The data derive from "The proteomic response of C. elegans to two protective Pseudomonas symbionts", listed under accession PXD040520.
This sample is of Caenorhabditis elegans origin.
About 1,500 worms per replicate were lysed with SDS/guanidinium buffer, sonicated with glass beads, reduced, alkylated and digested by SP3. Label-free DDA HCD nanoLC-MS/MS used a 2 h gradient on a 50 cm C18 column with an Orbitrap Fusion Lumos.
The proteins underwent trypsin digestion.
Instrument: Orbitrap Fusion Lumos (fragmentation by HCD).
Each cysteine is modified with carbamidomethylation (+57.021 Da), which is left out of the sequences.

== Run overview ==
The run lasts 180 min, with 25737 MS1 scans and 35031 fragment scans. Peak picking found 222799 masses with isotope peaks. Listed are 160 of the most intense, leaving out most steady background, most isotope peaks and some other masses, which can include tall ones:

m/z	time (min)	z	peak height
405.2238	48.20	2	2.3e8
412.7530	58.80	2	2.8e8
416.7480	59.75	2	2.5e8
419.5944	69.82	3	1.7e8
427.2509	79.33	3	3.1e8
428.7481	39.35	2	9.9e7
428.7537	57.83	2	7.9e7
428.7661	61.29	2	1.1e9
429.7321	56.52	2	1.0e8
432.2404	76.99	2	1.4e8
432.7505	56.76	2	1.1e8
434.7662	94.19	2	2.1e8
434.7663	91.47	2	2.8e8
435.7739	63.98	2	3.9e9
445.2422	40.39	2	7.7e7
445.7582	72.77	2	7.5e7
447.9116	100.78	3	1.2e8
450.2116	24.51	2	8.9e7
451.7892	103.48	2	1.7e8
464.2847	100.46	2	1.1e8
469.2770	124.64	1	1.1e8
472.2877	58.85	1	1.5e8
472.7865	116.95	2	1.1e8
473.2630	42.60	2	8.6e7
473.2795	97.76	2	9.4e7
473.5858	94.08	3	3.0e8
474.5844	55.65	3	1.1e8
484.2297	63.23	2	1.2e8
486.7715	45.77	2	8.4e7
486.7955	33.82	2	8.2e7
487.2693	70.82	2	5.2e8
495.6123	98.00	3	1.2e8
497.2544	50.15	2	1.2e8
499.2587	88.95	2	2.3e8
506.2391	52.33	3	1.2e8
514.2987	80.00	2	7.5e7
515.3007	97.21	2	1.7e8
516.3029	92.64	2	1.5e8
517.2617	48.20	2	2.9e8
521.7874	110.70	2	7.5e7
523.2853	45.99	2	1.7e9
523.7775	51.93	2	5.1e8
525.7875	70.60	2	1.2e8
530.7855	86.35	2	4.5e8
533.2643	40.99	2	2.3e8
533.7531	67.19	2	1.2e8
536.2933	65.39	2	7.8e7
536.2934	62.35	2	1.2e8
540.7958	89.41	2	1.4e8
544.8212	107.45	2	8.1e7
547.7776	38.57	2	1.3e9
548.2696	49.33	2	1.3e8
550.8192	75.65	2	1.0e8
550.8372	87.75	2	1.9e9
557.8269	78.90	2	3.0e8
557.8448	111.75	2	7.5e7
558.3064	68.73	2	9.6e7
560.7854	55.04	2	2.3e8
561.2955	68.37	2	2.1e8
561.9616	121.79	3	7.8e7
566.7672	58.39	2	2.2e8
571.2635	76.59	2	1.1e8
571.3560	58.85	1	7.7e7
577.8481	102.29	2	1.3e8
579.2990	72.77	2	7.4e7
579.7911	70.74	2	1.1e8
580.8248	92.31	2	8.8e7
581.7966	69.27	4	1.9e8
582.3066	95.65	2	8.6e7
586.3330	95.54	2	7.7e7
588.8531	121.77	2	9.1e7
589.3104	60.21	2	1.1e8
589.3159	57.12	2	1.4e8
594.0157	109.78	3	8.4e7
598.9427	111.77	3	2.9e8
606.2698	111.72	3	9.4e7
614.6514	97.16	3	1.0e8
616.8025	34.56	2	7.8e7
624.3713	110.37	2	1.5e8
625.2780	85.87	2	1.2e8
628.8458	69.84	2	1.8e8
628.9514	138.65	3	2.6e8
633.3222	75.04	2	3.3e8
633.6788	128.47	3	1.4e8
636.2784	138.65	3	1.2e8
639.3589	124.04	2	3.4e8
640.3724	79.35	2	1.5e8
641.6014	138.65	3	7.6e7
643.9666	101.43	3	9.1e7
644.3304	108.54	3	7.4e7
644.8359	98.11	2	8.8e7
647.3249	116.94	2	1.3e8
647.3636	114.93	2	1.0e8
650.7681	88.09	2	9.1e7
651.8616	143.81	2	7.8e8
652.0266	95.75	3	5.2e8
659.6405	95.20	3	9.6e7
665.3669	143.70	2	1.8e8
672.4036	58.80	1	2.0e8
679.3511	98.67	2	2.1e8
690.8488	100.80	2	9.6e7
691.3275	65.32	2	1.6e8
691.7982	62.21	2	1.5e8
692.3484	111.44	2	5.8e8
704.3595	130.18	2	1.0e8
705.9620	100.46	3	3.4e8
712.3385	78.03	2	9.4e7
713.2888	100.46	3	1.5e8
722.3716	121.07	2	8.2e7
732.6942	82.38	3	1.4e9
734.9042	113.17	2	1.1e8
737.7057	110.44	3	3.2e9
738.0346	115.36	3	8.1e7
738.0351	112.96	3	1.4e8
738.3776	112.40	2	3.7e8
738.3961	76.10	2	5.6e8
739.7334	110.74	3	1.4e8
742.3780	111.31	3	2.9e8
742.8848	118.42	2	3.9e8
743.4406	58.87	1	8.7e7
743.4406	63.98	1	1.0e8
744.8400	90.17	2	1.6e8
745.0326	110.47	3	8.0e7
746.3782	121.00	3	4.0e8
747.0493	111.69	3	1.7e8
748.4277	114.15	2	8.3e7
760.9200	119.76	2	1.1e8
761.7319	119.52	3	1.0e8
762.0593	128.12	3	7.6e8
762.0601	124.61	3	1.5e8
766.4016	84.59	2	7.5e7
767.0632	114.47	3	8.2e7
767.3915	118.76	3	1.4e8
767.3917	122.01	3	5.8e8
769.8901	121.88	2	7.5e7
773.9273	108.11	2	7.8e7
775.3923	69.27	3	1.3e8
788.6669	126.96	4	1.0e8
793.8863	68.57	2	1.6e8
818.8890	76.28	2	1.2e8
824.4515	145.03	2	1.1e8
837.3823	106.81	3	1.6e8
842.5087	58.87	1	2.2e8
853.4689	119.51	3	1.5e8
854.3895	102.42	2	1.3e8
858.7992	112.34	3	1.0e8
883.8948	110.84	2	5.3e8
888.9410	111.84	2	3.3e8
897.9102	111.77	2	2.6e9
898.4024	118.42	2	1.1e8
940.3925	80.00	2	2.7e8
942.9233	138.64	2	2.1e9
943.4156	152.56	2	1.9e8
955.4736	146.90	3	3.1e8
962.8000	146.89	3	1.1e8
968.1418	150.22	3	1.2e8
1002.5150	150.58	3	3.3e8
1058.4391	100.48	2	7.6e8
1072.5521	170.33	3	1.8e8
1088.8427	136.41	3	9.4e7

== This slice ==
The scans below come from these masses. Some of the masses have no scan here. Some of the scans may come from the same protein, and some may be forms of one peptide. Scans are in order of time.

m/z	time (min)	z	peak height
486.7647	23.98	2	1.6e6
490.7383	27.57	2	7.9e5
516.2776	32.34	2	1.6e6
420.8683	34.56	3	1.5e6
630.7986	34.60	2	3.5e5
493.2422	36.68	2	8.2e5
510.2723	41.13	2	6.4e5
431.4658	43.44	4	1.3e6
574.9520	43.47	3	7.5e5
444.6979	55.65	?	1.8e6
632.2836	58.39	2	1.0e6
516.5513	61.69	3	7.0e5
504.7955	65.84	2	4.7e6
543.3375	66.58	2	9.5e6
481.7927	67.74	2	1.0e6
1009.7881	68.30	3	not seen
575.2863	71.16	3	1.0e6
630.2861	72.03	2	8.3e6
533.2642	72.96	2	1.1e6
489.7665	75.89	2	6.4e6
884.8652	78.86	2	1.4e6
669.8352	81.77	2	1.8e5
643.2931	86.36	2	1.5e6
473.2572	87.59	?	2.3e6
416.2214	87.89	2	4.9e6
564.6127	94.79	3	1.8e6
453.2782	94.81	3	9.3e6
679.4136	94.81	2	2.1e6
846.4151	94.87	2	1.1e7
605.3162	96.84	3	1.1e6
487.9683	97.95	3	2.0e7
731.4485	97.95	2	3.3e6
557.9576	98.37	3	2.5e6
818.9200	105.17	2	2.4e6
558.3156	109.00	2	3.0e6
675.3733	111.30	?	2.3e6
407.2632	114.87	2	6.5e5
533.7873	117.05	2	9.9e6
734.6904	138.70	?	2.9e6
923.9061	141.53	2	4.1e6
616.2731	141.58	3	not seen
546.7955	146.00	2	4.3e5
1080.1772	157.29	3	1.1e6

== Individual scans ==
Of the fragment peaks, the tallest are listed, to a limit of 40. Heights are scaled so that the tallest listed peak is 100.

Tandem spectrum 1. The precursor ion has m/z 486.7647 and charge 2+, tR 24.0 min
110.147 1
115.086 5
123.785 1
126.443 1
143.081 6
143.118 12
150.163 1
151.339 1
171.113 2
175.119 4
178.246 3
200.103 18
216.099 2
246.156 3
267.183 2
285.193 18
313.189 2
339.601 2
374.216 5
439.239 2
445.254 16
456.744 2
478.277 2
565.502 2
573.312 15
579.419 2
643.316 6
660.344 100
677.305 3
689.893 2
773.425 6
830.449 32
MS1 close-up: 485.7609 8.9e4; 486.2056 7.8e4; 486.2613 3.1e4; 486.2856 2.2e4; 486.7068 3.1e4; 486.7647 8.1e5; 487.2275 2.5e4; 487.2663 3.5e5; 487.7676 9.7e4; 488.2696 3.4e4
Annotated peaks:
- 175.119: y1
- 246.156: y2
- 374.216: y3
- 445.254: y4
- 573.312: y5
- 660.344: y6
- 773.425: y7
- 830.449: y8
- 143.081: b2
- 200.103: b3
- 313.189: b4
- 643.316: y6-NH3
- 115.086: a2
- 285.193: a4
- 143.118: int(GI-CO)
- 171.113: int(GI)
- 216.099: int(SQ)
Top hit: AAGISQAQAR
ID confidence: firm
Next best: n/a

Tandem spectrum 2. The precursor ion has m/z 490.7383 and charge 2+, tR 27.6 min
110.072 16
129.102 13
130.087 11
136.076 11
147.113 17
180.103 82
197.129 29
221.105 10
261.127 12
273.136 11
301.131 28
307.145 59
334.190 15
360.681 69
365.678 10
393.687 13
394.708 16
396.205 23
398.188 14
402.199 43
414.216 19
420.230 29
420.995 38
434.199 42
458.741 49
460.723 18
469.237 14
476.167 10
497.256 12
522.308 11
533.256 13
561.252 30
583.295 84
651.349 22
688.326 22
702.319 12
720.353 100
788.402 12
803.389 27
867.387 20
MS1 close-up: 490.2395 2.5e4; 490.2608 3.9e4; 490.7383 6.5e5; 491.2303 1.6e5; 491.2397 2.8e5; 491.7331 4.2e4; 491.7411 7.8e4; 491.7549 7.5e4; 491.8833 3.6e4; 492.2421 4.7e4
Annotated peaks:
- 147.113: y1
- 307.145: y2
- 420.230: y3
- 583.295: y4
- 720.353: y5
- 360.681: y5 2+
- 867.387: y6
- 434.199: y6 2+
- 261.127: b2
- 398.188: b3
- 561.252: b4
- 129.102: y1-H2O
- 130.087: y1-NH3
- 803.389: y6-CH4SO
- 402.199: y6-CH4SO 2+
- 197.129: b2-CH4SO
- 334.190: b3-CH4SO
- 497.256: b4-CH4SO
- 533.256: a4
- 458.741: p-CH4SO 2+
- 273.136: int(HY-CO)
- 301.131: int(HY)
- 414.216: int(HYI)
- 110.072: immonium H
- 136.076: immonium Y
Top hit: IM[+15.9949]HYICK
ID confidence: firm
Next best: n/a

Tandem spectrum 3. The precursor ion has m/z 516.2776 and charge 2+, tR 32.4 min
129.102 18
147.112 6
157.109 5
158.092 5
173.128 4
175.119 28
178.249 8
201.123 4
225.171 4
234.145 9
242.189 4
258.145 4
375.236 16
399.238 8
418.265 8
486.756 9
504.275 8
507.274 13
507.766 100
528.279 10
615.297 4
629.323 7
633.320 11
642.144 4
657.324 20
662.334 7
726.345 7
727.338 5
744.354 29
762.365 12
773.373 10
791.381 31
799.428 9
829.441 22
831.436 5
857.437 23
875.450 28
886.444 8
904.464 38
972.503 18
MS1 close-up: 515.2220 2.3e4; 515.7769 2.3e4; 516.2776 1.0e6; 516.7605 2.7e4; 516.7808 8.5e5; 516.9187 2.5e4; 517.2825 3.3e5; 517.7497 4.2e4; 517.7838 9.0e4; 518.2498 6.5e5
Annotated peaks:
- 175.119: y1
- 375.236: y3
- 504.275: y4
- 633.320: y5
- 762.365: y6
- 875.450: y7
- 399.238: b3
- 528.279: b4
- 657.324: b5
- 744.354: b6
- 857.437: b7
- 157.109: y1-H2O
- 158.092: y1-NH3
- 726.345: b6-H2O
- 629.323: a5
- 829.441: a7
- 507.274: p-H2O 2+
- 507.766: p-NH3 2+
- 173.128: int(SL-CO)
- 201.123: int(SL)
Top hit: RLEEESLR
ID confidence: firm
Next best: n/a

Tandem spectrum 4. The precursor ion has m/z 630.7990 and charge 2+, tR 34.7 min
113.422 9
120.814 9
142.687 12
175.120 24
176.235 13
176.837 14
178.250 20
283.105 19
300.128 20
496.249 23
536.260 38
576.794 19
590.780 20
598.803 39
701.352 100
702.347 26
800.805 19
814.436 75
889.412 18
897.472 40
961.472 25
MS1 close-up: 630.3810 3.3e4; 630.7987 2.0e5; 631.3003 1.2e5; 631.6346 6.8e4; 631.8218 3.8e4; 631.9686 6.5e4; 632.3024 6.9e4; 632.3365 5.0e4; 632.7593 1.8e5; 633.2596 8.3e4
Annotated peaks:
- 175.120: y1
- 701.352: y6
- 814.436: y7
- 961.472: y8
- 300.128: b3
- 897.472: y8-CH4SO
- 283.105: b3-NH3
- 598.803: p-CH4SO 2+
Top hit: GNQM[+15.9949]LGNAHFR
ID confidence: good
Next best: n/a

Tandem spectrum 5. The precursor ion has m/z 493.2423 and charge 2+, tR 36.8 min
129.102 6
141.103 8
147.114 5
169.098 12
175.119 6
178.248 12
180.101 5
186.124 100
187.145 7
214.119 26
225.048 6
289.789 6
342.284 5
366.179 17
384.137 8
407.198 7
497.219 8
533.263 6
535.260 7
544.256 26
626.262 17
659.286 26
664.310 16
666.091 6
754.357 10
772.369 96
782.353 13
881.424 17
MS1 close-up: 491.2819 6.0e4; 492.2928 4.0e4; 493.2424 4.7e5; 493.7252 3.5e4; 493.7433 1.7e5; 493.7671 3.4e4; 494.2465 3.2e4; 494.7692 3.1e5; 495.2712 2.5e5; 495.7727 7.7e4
Annotated peaks:
- 147.114: y1
- 407.198: y3
- 544.256: y4
- 659.286: y5
- 772.369: y6
- 214.119: b2
- 129.102: y1-H2O
- 754.357: y6-H2O
- 186.124: a2
- 366.179: int(IDH)
- 384.137: int(DHM)
- 497.219: int(IDHM)
Top hit: NVIDHMEK
ID confidence: firm
Next best: n/a

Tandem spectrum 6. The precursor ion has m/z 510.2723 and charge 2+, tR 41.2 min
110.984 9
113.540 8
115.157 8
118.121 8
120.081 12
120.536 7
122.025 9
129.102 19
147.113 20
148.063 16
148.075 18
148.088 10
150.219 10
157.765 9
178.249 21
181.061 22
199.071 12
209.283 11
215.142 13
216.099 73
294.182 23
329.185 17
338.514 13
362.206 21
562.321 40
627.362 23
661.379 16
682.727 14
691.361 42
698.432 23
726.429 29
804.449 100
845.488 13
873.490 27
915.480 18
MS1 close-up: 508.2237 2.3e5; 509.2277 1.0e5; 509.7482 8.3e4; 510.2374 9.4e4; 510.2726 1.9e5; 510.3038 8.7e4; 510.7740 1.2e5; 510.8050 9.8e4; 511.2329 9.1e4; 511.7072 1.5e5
Annotated peaks:
- 147.113: y1
- 362.206: y3
- 562.321: y5
- 691.361: y6
- 804.449: y7
- 216.099: b2
- 329.185: b3
- 129.102: y1-H2O
- 915.480: y8-NH3
- 199.071: b2-NH3
Top hit: SQLESLSQK
ID confidence: firm
Next best: n/a

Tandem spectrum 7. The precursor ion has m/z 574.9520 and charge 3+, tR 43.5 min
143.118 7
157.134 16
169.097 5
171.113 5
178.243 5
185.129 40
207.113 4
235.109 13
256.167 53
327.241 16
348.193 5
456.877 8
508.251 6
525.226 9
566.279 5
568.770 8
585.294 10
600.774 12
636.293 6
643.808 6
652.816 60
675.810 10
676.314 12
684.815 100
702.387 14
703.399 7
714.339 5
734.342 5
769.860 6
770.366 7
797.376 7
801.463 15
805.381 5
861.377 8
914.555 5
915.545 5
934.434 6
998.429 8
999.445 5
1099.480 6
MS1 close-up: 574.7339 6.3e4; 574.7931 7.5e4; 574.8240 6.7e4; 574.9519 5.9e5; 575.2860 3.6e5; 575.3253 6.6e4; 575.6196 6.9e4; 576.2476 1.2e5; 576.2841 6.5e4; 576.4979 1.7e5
Annotated peaks:
- 585.294: y4
- 714.339: y5
- 861.377: y6
- 998.429: y7
- 1099.480: y8
- 600.774: y9 2+
- 636.293: y10 2+
- 684.815: y11 2+
- 734.342: y12 2+
- 769.860: y13 2+
- 805.381: y14 2+
- 185.129: b2
- 256.167: b3
- 797.376: y6-CH4SO
- 934.434: y7-CH4SO
- 568.770: y9-CH4SO 2+
- 652.816: y11-CH4SO 2+
- 675.810: y11-H2O 2+
- 157.134: a2
- 143.118: int(AV-CO)
- 169.097: int(PA)
- 171.113: int(AV)
- 508.251: int(PATTH)
- 676.314: y11-H2O 2+ isotope
- 770.366: y13 2+ isotope
Top hit: LAAVPATTHM[+15.9949]EHLCR
ID confidence: firm
Next best: n/a

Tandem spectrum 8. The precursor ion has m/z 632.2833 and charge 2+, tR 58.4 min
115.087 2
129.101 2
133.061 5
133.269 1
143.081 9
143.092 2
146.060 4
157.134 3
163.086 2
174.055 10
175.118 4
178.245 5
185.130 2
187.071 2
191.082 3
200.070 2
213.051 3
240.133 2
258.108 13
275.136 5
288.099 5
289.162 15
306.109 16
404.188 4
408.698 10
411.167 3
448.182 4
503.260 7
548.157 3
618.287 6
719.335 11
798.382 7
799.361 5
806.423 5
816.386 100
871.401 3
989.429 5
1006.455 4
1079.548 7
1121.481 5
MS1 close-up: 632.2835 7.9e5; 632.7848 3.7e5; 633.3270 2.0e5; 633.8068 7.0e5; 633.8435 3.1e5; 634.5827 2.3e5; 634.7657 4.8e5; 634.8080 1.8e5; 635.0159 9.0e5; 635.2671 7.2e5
Annotated peaks:
- 175.118: y1
- 289.162: y2
- 404.188: y3
- 503.260: y4
- 618.287: y5
- 719.335: y6
- 816.386: y7
- 408.698: y7 2+
- 1006.455: y8
- 1121.481: y9
- 143.081: b2
- 258.108: b3
- 448.182: b4
- 798.382: y7-H2O
- 799.361: y7-NH3
- 989.429: y8-NH3
- 115.087: a2
- 187.071: int(AD)
- 306.109: int(DW[+3.9949])
Top hit: AADW[+3.9949]PTDVDNR
ID confidence: good
Next best: n/a

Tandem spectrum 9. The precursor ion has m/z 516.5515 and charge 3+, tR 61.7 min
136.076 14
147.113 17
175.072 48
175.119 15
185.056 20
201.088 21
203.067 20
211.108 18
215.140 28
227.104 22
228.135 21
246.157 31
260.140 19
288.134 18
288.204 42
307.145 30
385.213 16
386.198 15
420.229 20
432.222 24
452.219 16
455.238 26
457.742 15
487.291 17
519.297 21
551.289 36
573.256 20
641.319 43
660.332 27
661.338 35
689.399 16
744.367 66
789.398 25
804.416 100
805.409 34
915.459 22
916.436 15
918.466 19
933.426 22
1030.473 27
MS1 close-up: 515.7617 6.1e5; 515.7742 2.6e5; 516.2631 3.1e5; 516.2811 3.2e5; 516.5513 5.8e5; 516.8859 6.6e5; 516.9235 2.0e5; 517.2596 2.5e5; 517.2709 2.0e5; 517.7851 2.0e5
Annotated peaks:
- 147.113: y1
- 455.238: y4
- 641.319: y5
- 933.426: y7
- 1030.473: y8
- 573.256: y9 2+
- 203.067: b2
- 185.056: b2-H2O
- 175.072: a2
- 136.076: immonium Y
Top hit: DSAEDPEYWGNHK
ID confidence: firm
Next best: n/a

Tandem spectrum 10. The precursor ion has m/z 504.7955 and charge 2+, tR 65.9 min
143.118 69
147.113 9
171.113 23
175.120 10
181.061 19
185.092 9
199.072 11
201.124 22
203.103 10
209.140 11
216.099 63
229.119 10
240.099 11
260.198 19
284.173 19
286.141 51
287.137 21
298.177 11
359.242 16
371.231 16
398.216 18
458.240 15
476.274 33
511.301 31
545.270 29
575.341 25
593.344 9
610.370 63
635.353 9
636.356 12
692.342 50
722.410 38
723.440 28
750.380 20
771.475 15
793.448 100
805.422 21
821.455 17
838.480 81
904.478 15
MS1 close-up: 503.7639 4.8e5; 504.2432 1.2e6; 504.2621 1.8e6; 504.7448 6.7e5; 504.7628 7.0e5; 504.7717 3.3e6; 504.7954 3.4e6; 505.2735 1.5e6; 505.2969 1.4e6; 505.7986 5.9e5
Annotated peaks:
- 147.113: y1
- 284.173: y2
- 398.216: y3
- 511.301: y4
- 610.370: y5
- 838.480: y7
- 171.113: b2
- 286.141: b3
- 593.344: y5-NH3
- 821.455: y7-NH3
- 143.118: a2
Top hit: GIDIVLNHK
ID confidence: firm
Next best: n/a
Likely also present: SQAFVSELK, charge 2, m/z 504.77; its peaks: b2 216.099, y2 260.198, b3 287.137, y4 476.274, y5 575.341, y6 722.410, y7 793.448

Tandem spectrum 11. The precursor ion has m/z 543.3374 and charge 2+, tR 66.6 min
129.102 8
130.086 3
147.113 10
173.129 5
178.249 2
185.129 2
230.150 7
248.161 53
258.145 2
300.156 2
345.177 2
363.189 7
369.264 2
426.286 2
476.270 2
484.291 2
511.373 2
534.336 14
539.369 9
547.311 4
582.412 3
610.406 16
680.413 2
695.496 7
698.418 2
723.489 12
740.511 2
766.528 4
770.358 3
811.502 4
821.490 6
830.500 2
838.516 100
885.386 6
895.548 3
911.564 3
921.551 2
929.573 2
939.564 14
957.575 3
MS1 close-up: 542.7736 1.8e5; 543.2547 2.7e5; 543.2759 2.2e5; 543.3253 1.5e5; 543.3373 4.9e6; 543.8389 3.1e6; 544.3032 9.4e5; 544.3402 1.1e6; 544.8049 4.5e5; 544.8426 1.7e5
Annotated peaks:
- 147.113: y1
- 248.161: y2
- 363.189: y3
- 476.270: y4
- 547.311: y5
- 830.500: y8
- 929.573: y9
- 369.264: b3
- 426.286: b4
- 539.369: b5
- 610.406: b6
- 723.489: b7
- 838.516: b8
- 939.564: b9
- 129.102: y1-H2O
- 130.086: y1-NH3
- 230.150: y2-H2O
- 345.177: y3-H2O
- 911.564: y9-H2O
- 821.490: b8-NH3
- 921.551: b9-H2O
- 511.373: a5
- 582.412: a6
- 695.496: a7
- 534.336: p-H2O 2+
- 185.129: int(IA)
- 300.156: int(ALD)
Top hit: RVIGIALDTK
ID confidence: firm
Next best: n/a

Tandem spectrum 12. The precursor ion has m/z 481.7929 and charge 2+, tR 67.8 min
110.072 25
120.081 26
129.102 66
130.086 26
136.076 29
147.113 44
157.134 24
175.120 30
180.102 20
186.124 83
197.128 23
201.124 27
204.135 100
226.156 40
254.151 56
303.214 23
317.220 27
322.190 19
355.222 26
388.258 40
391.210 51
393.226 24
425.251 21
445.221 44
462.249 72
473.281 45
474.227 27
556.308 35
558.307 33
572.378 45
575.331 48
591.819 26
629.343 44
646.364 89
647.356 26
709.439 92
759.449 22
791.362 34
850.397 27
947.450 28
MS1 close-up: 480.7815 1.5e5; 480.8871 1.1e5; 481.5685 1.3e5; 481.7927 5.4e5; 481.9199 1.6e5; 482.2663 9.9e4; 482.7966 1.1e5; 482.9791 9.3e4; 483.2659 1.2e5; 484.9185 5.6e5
Annotated peaks:
- 147.113: y1
- 204.135: y2
- 317.220: y3
- 388.258: y4
- 572.378: y6
- 709.439: y7
- 355.222: y7 2+
- 254.151: b2
- 391.210: b3
- 462.249: b4
- 575.331: b5
- 646.364: b6
- 759.449: b7
- 129.102: y1-H2O
- 130.086: y1-NH3
- 186.124: y2-H2O
- 445.221: b4-NH3
- 558.307: b5-NH3
- 629.343: b6-NH3
- 226.156: a2
- 473.281: p-NH3 2+
- 322.190: int(HAI)
- 393.226: int(HAIA)
- 110.072: immonium H
Top hit: [+26.0157]-INHAIAIGK
ID confidence: good
Next best: n/a

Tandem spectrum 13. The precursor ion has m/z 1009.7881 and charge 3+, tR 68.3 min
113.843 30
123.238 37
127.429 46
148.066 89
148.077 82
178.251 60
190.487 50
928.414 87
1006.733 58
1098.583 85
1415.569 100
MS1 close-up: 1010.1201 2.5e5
Annotated peaks:
- 928.414: y8
- 1415.569: y13
- 1098.583: b11
Top hit: KEGEIVLAGSNPSAEEGAEDDGSDEHVER as its M+1 isotope
ID confidence: tentative
Next best: n/a

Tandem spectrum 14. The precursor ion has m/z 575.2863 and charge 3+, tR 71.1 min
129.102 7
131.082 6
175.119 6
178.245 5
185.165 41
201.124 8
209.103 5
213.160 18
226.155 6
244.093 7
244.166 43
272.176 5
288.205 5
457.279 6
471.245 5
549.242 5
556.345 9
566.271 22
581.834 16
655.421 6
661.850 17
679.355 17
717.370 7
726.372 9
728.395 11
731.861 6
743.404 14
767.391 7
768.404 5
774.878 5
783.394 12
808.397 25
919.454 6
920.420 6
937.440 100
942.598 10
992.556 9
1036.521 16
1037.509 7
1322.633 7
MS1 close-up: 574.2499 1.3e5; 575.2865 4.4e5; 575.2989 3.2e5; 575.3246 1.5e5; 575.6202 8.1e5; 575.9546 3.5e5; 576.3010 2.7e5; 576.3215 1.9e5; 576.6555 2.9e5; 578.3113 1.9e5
Annotated peaks:
- 244.166: y2
- 457.279: y5
- 556.345: y6
- 655.421: y7
- 992.556: y10
- 581.834: y12 2+
- 661.850: y13 2+
- 726.372: y14 2+
- 783.394: y15 2+
- 129.102: y1-H2O
- 226.155: y2-H2O
- 717.370: y14-H2O 2+
- 774.878: y15-NH3 2+
- 131.082: a2
Top hit: GTNECGIEHAVVGGVPK
ID confidence: firm
Next best: n/a

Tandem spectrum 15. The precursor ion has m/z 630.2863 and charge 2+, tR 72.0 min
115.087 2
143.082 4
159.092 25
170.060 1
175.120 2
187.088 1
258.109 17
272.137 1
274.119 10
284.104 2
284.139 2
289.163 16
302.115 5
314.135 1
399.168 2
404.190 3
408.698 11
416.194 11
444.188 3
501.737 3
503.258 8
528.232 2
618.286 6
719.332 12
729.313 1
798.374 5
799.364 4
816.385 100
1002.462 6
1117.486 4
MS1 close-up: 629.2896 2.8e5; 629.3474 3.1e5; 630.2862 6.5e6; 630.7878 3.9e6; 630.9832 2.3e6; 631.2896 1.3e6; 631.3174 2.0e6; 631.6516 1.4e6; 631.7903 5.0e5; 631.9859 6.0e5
Against scan 8, this peptide measures about 3.99 Da lighter. Recurring here: scan 8's y1, y2, y3, y4, y5, y6, y7 and y7 2+. Moved by the same mass: that scan's b4 to 444.188, y8 to 1002.462, y9 to 1117.486.
Annotated peaks:
- 175.120: y1
- 289.163: y2
- 404.190: y3
- 503.258: y4
- 618.286: y5
- 719.332: y6
- 816.385: y7
- 408.698: y7 2+
- 1002.462: y8
- 501.737: y8 2+
- 1117.486: y9
- 143.082: b2
- 258.109: b3
- 444.188: b4
- 272.137: y2-NH3
- 798.374: y7-H2O
- 799.364: y7-NH3
- 115.087: a2
- 416.194: a4
- 274.119: int(DW-CO)
- 284.139: int(WP)
- 302.115: int(DW)
- 314.135: int(PTD)
- 399.168: int(DWP)
- 528.232: int(PTDVD)
- 159.092: immonium W
Top hit: AADWPTDVDNR
ID confidence: firm
Next best: n/a

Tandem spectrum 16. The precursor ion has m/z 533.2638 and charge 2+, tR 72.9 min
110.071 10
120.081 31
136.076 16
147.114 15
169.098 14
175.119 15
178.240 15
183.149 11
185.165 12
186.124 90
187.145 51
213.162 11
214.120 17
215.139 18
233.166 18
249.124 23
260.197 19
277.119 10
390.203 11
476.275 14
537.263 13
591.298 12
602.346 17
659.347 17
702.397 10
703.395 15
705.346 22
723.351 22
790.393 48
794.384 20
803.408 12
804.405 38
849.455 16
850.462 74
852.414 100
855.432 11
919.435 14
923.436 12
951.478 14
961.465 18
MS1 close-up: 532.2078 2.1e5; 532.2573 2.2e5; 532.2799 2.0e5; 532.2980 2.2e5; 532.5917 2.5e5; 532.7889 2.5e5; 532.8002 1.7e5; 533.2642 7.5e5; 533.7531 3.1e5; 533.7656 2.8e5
Annotated peaks:
- 147.114: y1
- 260.197: y2
- 476.275: y4
- 591.298: y5
- 705.346: y6
- 852.414: y7
- 951.478: y8
- 214.120: b2
- 186.124: a2
- 120.081: immonium F
Top hit: NVFNDTDLK
ID confidence: firm
Next best: n/a

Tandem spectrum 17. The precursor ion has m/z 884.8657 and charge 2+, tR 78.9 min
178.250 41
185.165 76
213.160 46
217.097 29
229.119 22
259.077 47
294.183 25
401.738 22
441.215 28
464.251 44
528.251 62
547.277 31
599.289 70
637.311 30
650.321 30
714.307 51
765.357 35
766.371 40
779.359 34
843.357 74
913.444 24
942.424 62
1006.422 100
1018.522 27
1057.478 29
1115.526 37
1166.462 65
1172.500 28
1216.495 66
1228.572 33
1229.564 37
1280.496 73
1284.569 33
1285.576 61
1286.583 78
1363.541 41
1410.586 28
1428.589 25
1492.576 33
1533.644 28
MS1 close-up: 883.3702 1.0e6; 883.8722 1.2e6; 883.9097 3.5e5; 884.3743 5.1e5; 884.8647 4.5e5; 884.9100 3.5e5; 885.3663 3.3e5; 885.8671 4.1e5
Annotated peaks:
- 294.183: y2
- 441.215: y3
- 528.251: y4
- 599.289: y5
- 714.307: y6
- 843.357: y7
- 1006.422: y8
- 1166.462: y9
- 1280.496: y10
- 213.160: b2
- 464.251: y4-CH4SO
- 779.359: y7-CH4SO
- 942.424: y8-CH4SO
- 1216.495: y10-CH4SO
- 1363.541: y11-CH4SO
- 1492.576: y12-CH4SO
- 185.165: a2
Top hit: LVEM[+15.9949]NCYEDASM[+15.9949]FK
ID confidence: firm
Next best: n/a

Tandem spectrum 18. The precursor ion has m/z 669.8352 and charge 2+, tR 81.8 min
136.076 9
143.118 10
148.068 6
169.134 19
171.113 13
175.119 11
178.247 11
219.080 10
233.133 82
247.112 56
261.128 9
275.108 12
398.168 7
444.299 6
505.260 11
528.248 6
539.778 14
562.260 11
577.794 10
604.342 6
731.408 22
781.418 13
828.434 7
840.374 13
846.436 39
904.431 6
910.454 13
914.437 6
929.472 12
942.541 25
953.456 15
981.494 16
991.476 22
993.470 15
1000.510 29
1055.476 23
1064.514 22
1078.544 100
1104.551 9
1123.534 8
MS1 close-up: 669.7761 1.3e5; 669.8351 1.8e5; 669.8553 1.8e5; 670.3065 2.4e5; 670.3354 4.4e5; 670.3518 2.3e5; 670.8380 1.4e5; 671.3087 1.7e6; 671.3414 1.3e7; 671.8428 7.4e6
Annotated peaks:
- 505.260: y5
- 781.418: y7
- 910.454: y8
- 981.494: y9
- 1078.544: y10
- 539.778: y10 2+
- 261.128: b2
- 1064.514: b9
- 1000.510: b9-CH4SO
- 233.133: a2
- 136.076: immonium Y
Top hit: M[+15.9949]IPAEYITEGAK
ID confidence: firm
Next best: n/a

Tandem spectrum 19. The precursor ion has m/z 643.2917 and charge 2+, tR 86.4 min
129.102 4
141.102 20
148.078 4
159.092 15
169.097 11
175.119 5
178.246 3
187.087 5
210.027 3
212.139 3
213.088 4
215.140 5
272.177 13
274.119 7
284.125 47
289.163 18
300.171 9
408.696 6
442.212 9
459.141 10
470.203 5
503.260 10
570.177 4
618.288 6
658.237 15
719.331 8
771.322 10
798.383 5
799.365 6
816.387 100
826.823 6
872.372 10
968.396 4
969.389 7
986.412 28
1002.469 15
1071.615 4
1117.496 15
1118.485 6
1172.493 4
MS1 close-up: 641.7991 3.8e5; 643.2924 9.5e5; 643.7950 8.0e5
Relative to scan 15, this peptide measures about 26.01 Da heavier. Shared peaks include that scan's y2, y4, y5, y6, y7, y7 2+, y8 and y9. Shifted by that mass: that scan's b2 to 169.097, b3 to 284.125, b4 to 470.203.
Annotated peaks:
- 175.119: y1
- 289.163: y2
- 503.260: y4
- 618.288: y5
- 719.331: y6
- 816.387: y7
- 408.696: y7 2+
- 1002.469: y8
- 1117.496: y9
- 169.097: b2
- 284.125: b3
- 470.203: b4
- 798.383: y7-H2O
- 799.365: y7-NH3
- 141.102: a2
- 442.212: a4
- 159.092: immonium W
Top hit: [+26.0157]-AADWPTDVDNR
ID confidence: good
Next best: n/a

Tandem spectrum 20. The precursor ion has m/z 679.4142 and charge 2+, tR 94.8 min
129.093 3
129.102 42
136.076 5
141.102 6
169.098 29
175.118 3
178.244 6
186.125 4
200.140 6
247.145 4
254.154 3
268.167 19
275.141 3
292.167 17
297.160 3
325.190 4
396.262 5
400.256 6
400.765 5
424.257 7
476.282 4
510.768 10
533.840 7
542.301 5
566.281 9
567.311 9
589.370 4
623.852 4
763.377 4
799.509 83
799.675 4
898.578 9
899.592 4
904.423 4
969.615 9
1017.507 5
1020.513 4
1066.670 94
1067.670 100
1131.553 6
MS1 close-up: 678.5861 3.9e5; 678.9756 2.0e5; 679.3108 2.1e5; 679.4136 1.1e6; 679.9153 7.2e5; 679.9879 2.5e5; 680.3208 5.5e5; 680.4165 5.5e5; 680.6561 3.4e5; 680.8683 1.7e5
Annotated peaks:
- 175.118: y1
- 476.282: y4
- 589.370: y5
- 799.509: y7
- 400.256: y7 2+
- 898.578: y8
- 969.615: y9
- 1066.670: y10
- 533.840: y10 2+
- 292.167: b2
- 275.141: b2-NH3
- 542.301: b5-NH3
- 141.102: int(PA-CO)
- 169.098: int(PA)
- 268.167: int(PAV)
- 396.262: int(KPAV)
- 136.076: immonium Y
- 1067.670: y10 isotope
Top hit: YKPAVPILTISR
ID confidence: firm
Next best: n/a

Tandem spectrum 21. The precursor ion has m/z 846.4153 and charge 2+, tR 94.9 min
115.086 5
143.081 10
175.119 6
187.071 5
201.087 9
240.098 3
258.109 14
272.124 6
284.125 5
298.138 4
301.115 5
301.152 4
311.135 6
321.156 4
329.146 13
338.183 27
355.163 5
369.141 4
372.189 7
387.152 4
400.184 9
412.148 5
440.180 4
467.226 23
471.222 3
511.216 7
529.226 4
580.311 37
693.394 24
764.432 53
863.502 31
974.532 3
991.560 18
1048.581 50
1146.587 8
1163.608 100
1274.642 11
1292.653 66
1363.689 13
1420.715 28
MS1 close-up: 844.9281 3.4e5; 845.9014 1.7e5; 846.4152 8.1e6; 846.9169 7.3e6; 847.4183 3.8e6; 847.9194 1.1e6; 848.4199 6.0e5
Annotated peaks:
- 175.119: y1
- 338.183: y2
- 467.226: y3
- 580.311: y4
- 693.394: y5
- 764.432: y6
- 863.502: y7
- 991.560: y8
- 1048.581: y9
- 1163.608: y10
- 1292.653: y11
- 1363.689: y12
- 1420.715: y13
- 143.081: b2
- 272.124: b3
- 329.146: b4
- 400.184: b5
- 529.226: b6
- 321.156: y2-NH3
- 974.532: y8-NH3
- 1146.587: y10-NH3
- 1274.642: y11-H2O
- 311.135: b4-H2O
- 511.216: b6-H2O
- 115.086: a2
- 301.152: a4
- 372.189: a5
- 187.071: int(EG)
- 201.087: int(AE)
- 240.098: int(AEG-H2O)
- 258.109: int(AEG)
- 301.115: int(N[+0.9840]GQ)
- 387.152: int(EGAE)
Top hit: AAEGAEN[+0.9840]GQVAIIEYR
ID confidence: firm
Next best: n/a

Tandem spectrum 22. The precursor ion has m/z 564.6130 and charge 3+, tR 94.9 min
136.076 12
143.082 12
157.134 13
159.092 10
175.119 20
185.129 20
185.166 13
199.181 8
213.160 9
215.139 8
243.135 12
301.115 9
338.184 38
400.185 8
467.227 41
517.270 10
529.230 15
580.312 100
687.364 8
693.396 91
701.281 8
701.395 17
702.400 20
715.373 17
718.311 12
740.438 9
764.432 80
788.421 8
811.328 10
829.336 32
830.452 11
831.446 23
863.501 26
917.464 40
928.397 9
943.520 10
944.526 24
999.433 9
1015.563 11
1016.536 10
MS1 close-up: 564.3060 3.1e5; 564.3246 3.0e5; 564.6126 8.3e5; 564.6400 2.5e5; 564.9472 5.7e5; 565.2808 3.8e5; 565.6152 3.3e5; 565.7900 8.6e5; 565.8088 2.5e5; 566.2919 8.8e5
Same neutral mass as scan 21, at another charge and at about the same time. Recurring here: scan 21's b6, y1, y2, y3, y4, y5, y6 and y7.
Annotated peaks:
- 175.119: y1
- 338.184: y2
- 467.227: y3
- 580.312: y4
- 693.396: y5
- 764.432: y6
- 863.501: y7
- 143.082: b2
- 400.185: b5
- 529.230: b6
- 701.281: b8
- 829.336: b9
- 928.397: b10
- 999.433: b11
- 811.328: b9-H2O
- 157.134: int(AI-CO)
- 185.129: int(AI)
- 215.139: int(IE-CO)
- 243.135: int(IE)
- 301.115: int(N[+0.9840]GQ)
- 136.076: immonium Y
Top hit: AAEGAEN[+0.9840]GQVAIIEYR
ID confidence: good
Next best: n/a

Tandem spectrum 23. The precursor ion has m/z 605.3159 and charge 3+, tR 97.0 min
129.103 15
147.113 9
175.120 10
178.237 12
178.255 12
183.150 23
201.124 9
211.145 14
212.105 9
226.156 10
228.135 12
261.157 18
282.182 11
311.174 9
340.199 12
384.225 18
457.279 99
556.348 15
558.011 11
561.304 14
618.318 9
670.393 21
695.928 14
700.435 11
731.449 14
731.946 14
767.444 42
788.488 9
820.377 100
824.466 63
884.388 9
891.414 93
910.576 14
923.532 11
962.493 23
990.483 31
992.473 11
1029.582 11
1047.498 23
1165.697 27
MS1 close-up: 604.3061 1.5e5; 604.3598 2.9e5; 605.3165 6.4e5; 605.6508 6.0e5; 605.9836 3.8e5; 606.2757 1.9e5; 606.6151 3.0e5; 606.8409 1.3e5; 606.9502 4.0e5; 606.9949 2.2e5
Annotated peaks:
- 147.113: y1
- 261.157: y3
- 457.279: y5
- 556.348: y6
- 670.393: y7
- 767.444: y8
- 384.225: y8 2+
- 824.466: y9
- 923.532: y10
- 618.318: b5
- 820.377: b7
- 891.414: b8
- 990.483: b9
- 1047.498: b10
- 129.103: y1-H2O
- 962.493: a9
- 212.105: int(PN)
- 228.135: int(AVG)
- 311.174: int(PNV)
Top hit: RFAWGSDAVGPNVPVGGK
ID confidence: firm
Next best: n/a

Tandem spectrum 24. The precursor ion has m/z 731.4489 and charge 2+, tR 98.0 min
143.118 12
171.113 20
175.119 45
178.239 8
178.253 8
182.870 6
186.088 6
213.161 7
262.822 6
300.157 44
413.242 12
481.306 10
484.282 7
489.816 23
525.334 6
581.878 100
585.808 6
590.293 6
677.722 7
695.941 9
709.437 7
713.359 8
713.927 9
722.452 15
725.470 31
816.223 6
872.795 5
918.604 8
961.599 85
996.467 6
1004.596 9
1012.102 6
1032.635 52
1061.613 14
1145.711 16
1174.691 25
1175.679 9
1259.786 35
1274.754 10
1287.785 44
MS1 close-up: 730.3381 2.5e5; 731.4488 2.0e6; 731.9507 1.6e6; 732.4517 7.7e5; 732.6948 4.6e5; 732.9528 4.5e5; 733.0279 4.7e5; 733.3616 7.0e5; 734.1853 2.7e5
Annotated peaks:
- 175.119: y1
- 725.470: y7
- 489.816: y9 2+
- 525.334: y10 2+
- 581.878: y11 2+
- 695.941: y13 2+
- 171.113: b2
- 300.157: b3
- 413.242: b4
- 484.282: b5
- 1004.596: b10
- 1061.613: b11
- 1174.691: b12
- 1287.785: b13
- 961.599: y9-NH3
- 481.306: y9-NH3 2+
- 1032.635: y10-NH3
- 1145.711: y11-NH3
- 1274.754: y12-NH3
- 143.118: a2
- 1259.786: a13
- 722.452: p-H2O 2+
Top hit: AVEIAPRPVAGLLR
ID confidence: firm
Next best: n/a

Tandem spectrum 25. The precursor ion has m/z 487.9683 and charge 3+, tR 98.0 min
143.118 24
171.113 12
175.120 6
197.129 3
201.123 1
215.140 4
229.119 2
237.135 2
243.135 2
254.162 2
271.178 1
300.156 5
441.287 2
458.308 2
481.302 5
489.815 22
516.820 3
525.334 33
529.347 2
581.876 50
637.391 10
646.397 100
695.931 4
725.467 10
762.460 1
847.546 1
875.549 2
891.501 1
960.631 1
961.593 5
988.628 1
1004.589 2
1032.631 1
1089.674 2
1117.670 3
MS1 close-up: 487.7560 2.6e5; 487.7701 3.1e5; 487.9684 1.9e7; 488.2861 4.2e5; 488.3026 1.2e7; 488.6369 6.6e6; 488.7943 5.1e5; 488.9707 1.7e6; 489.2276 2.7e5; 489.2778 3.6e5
The same neutral mass as scan 24, at another charge and at about the same time. Recurring here: that scan's b3, b10, y1, y7, y9 2+, y10 2+, y11 2+ and y13 2+.
Annotated peaks:
- 175.120: y1
- 458.308: y4
- 529.347: y5
- 725.467: y7
- 441.287: y8 2+
- 489.815: y9 2+
- 525.334: y10 2+
- 581.876: y11 2+
- 646.397: y12 2+
- 695.931: y13 2+
- 171.113: b2
- 300.156: b3
- 1004.589: b10
- 271.178: y2-NH3
- 961.593: y9-NH3
- 481.302: y9-NH3 2+
- 1032.631: y10-NH3
- 516.820: y10-NH3 2+
- 637.391: y12-H2O 2+
- 143.118: a2
- 197.129: int(PV)
- 201.123: int(VE-CO)
- 215.140: int(EI-CO)
- 229.119: int(VE)
- 243.135: int(EI)
- 254.162: int(PR)
Top hit: AVEIAPRPVAGLLR
ID confidence: firm
Next best: n/a

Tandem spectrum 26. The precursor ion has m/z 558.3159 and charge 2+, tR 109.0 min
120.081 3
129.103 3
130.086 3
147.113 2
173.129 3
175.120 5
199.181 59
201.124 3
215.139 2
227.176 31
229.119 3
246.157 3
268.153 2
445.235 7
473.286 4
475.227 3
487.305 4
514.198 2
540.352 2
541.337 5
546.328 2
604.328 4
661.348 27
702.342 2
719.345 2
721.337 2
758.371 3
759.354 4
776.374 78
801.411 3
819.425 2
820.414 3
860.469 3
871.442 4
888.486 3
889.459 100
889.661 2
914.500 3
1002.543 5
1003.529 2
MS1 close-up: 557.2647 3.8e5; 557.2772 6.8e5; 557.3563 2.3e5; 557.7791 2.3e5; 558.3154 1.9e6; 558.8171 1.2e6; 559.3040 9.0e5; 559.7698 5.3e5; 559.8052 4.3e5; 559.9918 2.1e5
Annotated peaks:
- 175.120: y1
- 246.157: y2
- 473.286: y4
- 604.328: y5
- 661.348: y6
- 776.374: y7
- 889.459: y8
- 445.235: y8 2+
- 1002.543: y9
- 227.176: b2
- 759.354: y7-NH3
- 199.181: a2
- 201.124: int(LN[+0.9840]-CO)
- 229.119: int(LN[+0.9840])
Top hit: LILN[+0.9840]GMNIAR
ID confidence: firm
Next best: n/a

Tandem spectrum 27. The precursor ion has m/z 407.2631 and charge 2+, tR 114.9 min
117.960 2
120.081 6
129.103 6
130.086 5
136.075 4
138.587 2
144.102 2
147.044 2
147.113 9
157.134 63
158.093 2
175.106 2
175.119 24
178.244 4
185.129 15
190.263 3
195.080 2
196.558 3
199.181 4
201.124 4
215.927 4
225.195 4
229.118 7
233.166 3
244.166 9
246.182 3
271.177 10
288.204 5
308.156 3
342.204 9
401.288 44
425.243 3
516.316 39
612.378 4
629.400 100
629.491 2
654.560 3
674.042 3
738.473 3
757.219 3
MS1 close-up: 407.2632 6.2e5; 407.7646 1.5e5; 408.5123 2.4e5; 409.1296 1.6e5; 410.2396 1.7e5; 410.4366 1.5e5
Annotated peaks:
- 175.119: y1
- 288.204: y2
- 401.288: y3
- 516.316: y4
- 629.400: y5
- 185.129: b2
- 158.093: y1-NH3
- 271.177: y2-NH3
- 612.378: y5-NH3
- 157.134: a2
- 201.124: int(ID-CO)
- 229.118: int(ID)
- 342.204: int(LID)
Top hit: ALIDILR
ID confidence: good
Next best: n/a

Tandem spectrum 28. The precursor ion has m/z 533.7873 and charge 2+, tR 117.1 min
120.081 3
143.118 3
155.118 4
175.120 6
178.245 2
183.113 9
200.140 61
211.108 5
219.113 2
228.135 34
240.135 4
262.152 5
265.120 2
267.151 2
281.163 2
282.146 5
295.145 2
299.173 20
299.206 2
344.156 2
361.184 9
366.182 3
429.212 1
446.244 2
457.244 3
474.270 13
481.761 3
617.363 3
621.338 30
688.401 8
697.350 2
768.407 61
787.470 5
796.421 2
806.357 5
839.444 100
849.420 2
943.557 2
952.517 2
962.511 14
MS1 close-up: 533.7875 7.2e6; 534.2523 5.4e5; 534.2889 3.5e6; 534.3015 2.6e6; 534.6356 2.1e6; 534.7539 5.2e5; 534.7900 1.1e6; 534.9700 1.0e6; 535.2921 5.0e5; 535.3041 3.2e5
Annotated peaks:
- 175.120: y1
- 361.184: y3
- 474.270: y4
- 621.338: y5
- 768.407: y6
- 839.444: y7
- 228.135: b2
- 299.173: b3
- 446.244: b4
- 344.156: y3-NH3
- 457.244: y4-NH3
- 211.108: b2-NH3
- 281.163: b3-H2O
- 282.146: b3-NH3
- 429.212: b4-NH3
- 200.140: a2
- 219.113: int(AF)
- 267.151: int(FF-CO)
- 295.145: int(FF)
- 366.182: int(AFF)
- 120.081: immonium F
Top hit: NLAFFIGER
ID confidence: firm
Next best: n/a

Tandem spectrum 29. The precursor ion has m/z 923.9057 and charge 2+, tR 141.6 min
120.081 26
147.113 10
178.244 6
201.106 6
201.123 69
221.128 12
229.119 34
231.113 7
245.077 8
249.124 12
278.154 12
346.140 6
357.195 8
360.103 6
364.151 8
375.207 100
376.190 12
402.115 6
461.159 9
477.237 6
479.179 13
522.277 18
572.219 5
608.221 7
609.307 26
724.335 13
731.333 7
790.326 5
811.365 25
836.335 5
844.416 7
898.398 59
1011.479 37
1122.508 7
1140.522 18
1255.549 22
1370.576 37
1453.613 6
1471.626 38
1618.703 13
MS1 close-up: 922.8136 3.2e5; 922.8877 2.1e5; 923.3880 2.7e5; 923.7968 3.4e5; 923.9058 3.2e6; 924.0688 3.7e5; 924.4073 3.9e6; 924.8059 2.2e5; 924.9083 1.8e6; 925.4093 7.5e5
Annotated peaks:
- 147.113: y1
- 278.154: y2
- 375.207: y3
- 522.277: y4
- 609.307: y5
- 724.335: y6
- 811.365: y7
- 898.398: y8
- 1011.479: y9
- 1140.522: y10
- 1255.549: y11
- 1370.576: y12
- 1471.626: y13
- 1618.703: y14
- 229.119: b2
- 376.190: b3
- 477.237: b4
- 836.335: b7
- 357.195: y3-H2O
- 1122.508: y10-H2O
- 1453.613: y13-H2O
- 201.123: a2
- 221.128: int(FT-CO)
- 231.113: int(FT-H2O)
- 245.077: int(DE)
- 249.124: int(FT)
- 346.140: int(FTD-H2O)
- 360.103: int(DDE)
- 364.151: int(FTD)
- 479.179: int(FTDD)
- 120.081: immonium F
Top hit: DIFTDDELSSDSFPMK
ID confidence: firm
Next best: n/a

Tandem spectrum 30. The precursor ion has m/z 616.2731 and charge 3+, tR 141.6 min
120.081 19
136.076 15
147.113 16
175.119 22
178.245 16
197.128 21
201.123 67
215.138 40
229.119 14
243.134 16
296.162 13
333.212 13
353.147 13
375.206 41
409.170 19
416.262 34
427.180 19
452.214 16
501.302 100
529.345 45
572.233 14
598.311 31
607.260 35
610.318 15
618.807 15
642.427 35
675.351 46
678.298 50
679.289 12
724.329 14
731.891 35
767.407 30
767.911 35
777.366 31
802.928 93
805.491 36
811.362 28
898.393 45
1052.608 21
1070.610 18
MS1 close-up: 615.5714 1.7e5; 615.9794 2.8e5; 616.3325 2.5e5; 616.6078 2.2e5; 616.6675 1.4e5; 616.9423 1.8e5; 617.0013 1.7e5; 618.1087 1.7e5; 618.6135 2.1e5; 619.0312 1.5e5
The same neutral mass as scan 29, at another charge and at about the same time. Shared peaks include scan 29's b2, y1, y3, y6, y7 and y8.
Annotated peaks:
- 147.113: y1
- 375.206: y3
- 724.329: y6
- 811.362: y7
- 898.393: y8
- 229.119: b2
- 201.123: a2
- 120.081: immonium F
Top hit: DIFTDDELSSDSFPMK
ID confidence: good
Next best: n/a

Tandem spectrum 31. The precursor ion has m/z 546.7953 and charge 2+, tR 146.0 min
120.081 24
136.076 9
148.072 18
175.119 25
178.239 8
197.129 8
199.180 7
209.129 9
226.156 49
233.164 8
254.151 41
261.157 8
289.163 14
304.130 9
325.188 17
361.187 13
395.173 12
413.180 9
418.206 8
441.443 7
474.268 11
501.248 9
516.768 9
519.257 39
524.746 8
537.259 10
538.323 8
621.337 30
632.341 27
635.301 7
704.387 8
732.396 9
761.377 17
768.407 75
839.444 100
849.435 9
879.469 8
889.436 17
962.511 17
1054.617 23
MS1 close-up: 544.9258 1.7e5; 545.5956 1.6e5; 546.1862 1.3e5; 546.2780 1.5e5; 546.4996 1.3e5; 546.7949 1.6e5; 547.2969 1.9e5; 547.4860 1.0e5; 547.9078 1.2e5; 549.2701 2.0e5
Compared with scan 28, the neutral mass is about 26.02 Da heavier. Recurring here: that scan's y1, y3, y4, y5, y6 and y7. Shifted by that mass: scan 28's b2 to 254.151, b3 to 325.188.
Annotated peaks:
- 175.119: y1
- 361.187: y3
- 474.268: y4
- 621.337: y5
- 768.407: y6
- 839.444: y7
- 254.151: b2
- 325.188: b3
- 226.156: a2
- 120.081: immonium F
Top hit: [+26.0157]-NLAFFIGER
ID confidence: good
Next best: n/a

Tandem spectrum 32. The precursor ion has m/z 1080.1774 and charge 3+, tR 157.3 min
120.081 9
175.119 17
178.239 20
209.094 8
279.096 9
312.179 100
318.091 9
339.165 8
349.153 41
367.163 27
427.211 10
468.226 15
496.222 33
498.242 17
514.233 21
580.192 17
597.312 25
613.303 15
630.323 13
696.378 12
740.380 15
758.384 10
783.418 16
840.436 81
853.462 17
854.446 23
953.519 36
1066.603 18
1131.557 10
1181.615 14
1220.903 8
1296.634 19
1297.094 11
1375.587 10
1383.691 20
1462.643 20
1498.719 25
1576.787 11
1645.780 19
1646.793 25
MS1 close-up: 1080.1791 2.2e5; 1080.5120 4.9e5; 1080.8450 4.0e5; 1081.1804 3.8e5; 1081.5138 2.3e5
Annotated peaks:
- 175.119: y1
- 312.179: y2
- 427.211: y3
- 498.242: y4
- 597.312: y5
- 696.378: y6
- 783.418: y7
- 840.436: y8
- 953.519: y9
- 1066.603: y10
- 1383.691: y13
- 1498.719: y14
- 1645.780: y15
- 630.323: b6
- 758.384: b7
- 209.094: b2-NH3
- 367.163: b4-NH3
- 514.233: b5-NH3
- 613.303: b6-NH3
- 740.380: b7-H2O
- 853.462: b8-H2O
- 854.446: b8-NH3
- 1131.557: b10-H2O
- 1462.643: b13-H2O
- 279.096: int(YD)
- 120.081: immonium F
- 1646.793: y15 isotope
Top hit: QPGTFVQLYDEDSIFDSDDLLGSVVADHR
ID confidence: firm
Next best: n/a

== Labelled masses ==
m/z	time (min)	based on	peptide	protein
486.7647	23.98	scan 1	AAGISQAQAR	rpl-13
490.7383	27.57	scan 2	IM[+15.9949]HYICK	pyk-1
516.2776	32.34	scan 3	RLEEESLR	ttr-14
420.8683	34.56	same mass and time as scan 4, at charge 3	GNQM[+15.9949]LGNAHFR	rpl-13
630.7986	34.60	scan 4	GNQM[+15.9949]LGNAHFR	rpl-13
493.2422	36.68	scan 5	NVIDHMEK	tct-1
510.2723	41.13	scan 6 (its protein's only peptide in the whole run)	SQLESLSQK	AAA domain-containing protein (Q9N5T2) (rests on one peptide)
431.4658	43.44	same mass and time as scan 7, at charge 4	LAAVPATTHM[+15.9949]EHLCR	pyk-1
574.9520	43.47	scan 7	LAAVPATTHM[+15.9949]EHLCR	pyk-1
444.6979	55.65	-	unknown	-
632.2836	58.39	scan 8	AADW[+3.9949]PTDVDNR	pyk-1
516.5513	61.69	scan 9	DSAEDPEYWGNHK	ndub-2
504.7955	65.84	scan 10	GIDIVLNHK	tct-1
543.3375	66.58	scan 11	RVIGIALDTK	pyk-1
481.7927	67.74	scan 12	[+26.0157]-INHAIAIGK	pyk-1
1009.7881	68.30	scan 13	KEGEIVLAGSNPSAEEGAEDDGSDEHVER as its M+1 isotope (uncertain)	tct-1, if the peptide is right
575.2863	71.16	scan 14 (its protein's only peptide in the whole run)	GTNECGIEHAVVGGVPK	cpr-4 (rests on one peptide)
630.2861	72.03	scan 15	AADWPTDVDNR	pyk-1
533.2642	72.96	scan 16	NVFNDTDLK	tdo-2
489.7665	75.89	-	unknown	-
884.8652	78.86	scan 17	LVEM[+15.9949]NCYEDASM[+15.9949]FK	tct-1
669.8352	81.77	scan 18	M[+15.9949]IPAEYITEGAK	ttr-14
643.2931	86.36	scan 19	[+26.0157]-AADWPTDVDNR	pyk-1
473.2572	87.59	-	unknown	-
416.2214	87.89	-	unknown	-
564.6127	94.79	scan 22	AAEGAEN[+0.9840]GQVAIIEYR	tct-1
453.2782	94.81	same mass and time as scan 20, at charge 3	YKPAVPILTISR	pyk-1
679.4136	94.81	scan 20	YKPAVPILTISR	pyk-1
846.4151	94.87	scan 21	AAEGAEN[+0.9840]GQVAIIEYR	tct-1
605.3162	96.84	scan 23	RFAWGSDAVGPNVPVGGK	ndub-2
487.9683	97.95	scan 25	AVEIAPRPVAGLLR	rpl-13
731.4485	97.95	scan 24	AVEIAPRPVAGLLR	rpl-13
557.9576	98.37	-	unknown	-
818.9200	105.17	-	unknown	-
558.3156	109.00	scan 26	LILN[+0.9840]GMNIAR	pyk-1
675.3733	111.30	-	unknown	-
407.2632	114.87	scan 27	ALIDILR	Y43F8C.13 (or a close relative)
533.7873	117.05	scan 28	NLAFFIGER	tct-1
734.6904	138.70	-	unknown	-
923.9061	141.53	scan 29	DIFTDDELSSDSFPMK	tct-1
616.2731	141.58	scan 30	DIFTDDELSSDSFPMK	tct-1
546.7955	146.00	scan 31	[+26.0157]-NLAFFIGER	tct-1
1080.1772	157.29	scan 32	QPGTFVQLYDEDSIFDSDDLLGSVVADHR	ttr-14

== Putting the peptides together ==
- Scans 1, 4, 24 and 25: 3 peptides of Large ribosomal subunit protein eL13 (rpl-13, P91128). These scans cover residues 5-15, 43-56 and 83-92 of its 207 residues.
- Scans 2, 7, 8, 11, 12, 15, 19, 20 and 26: 7 peptides of Pyruvate kinase (pyk-1, O17836). These scans cover residues 53-67, 99-108, 137-146, 408-414, 475-486 and 510-529 of its 562 residues.
- Scans 3, 18 and 32: 3 peptides of Transthyretin-like family protein (ttr-14, Q22192). These scans cover residues 37-65, 104-115 and 252-259 of its 406 residues.
- Scans 5, 10, 17, 21, 22, 28, 29, 30 and 31: 6 peptides of Translationally-controlled tumor protein homolog (tct-1, Q93573). These scans cover residues 6-21, 67-89, 98-105 and 135-159 of its 181 residues. Scan 13 may belong here too.
- Scans 9 and 23: 2 peptides of Probable NADH dehydrogenase [ubiquinone] 1 beta subcomplex subunit 2, mitochondrial (ndub-2, Q20412). These scans cover residues 33-50 and 141-153 of its 160 residues.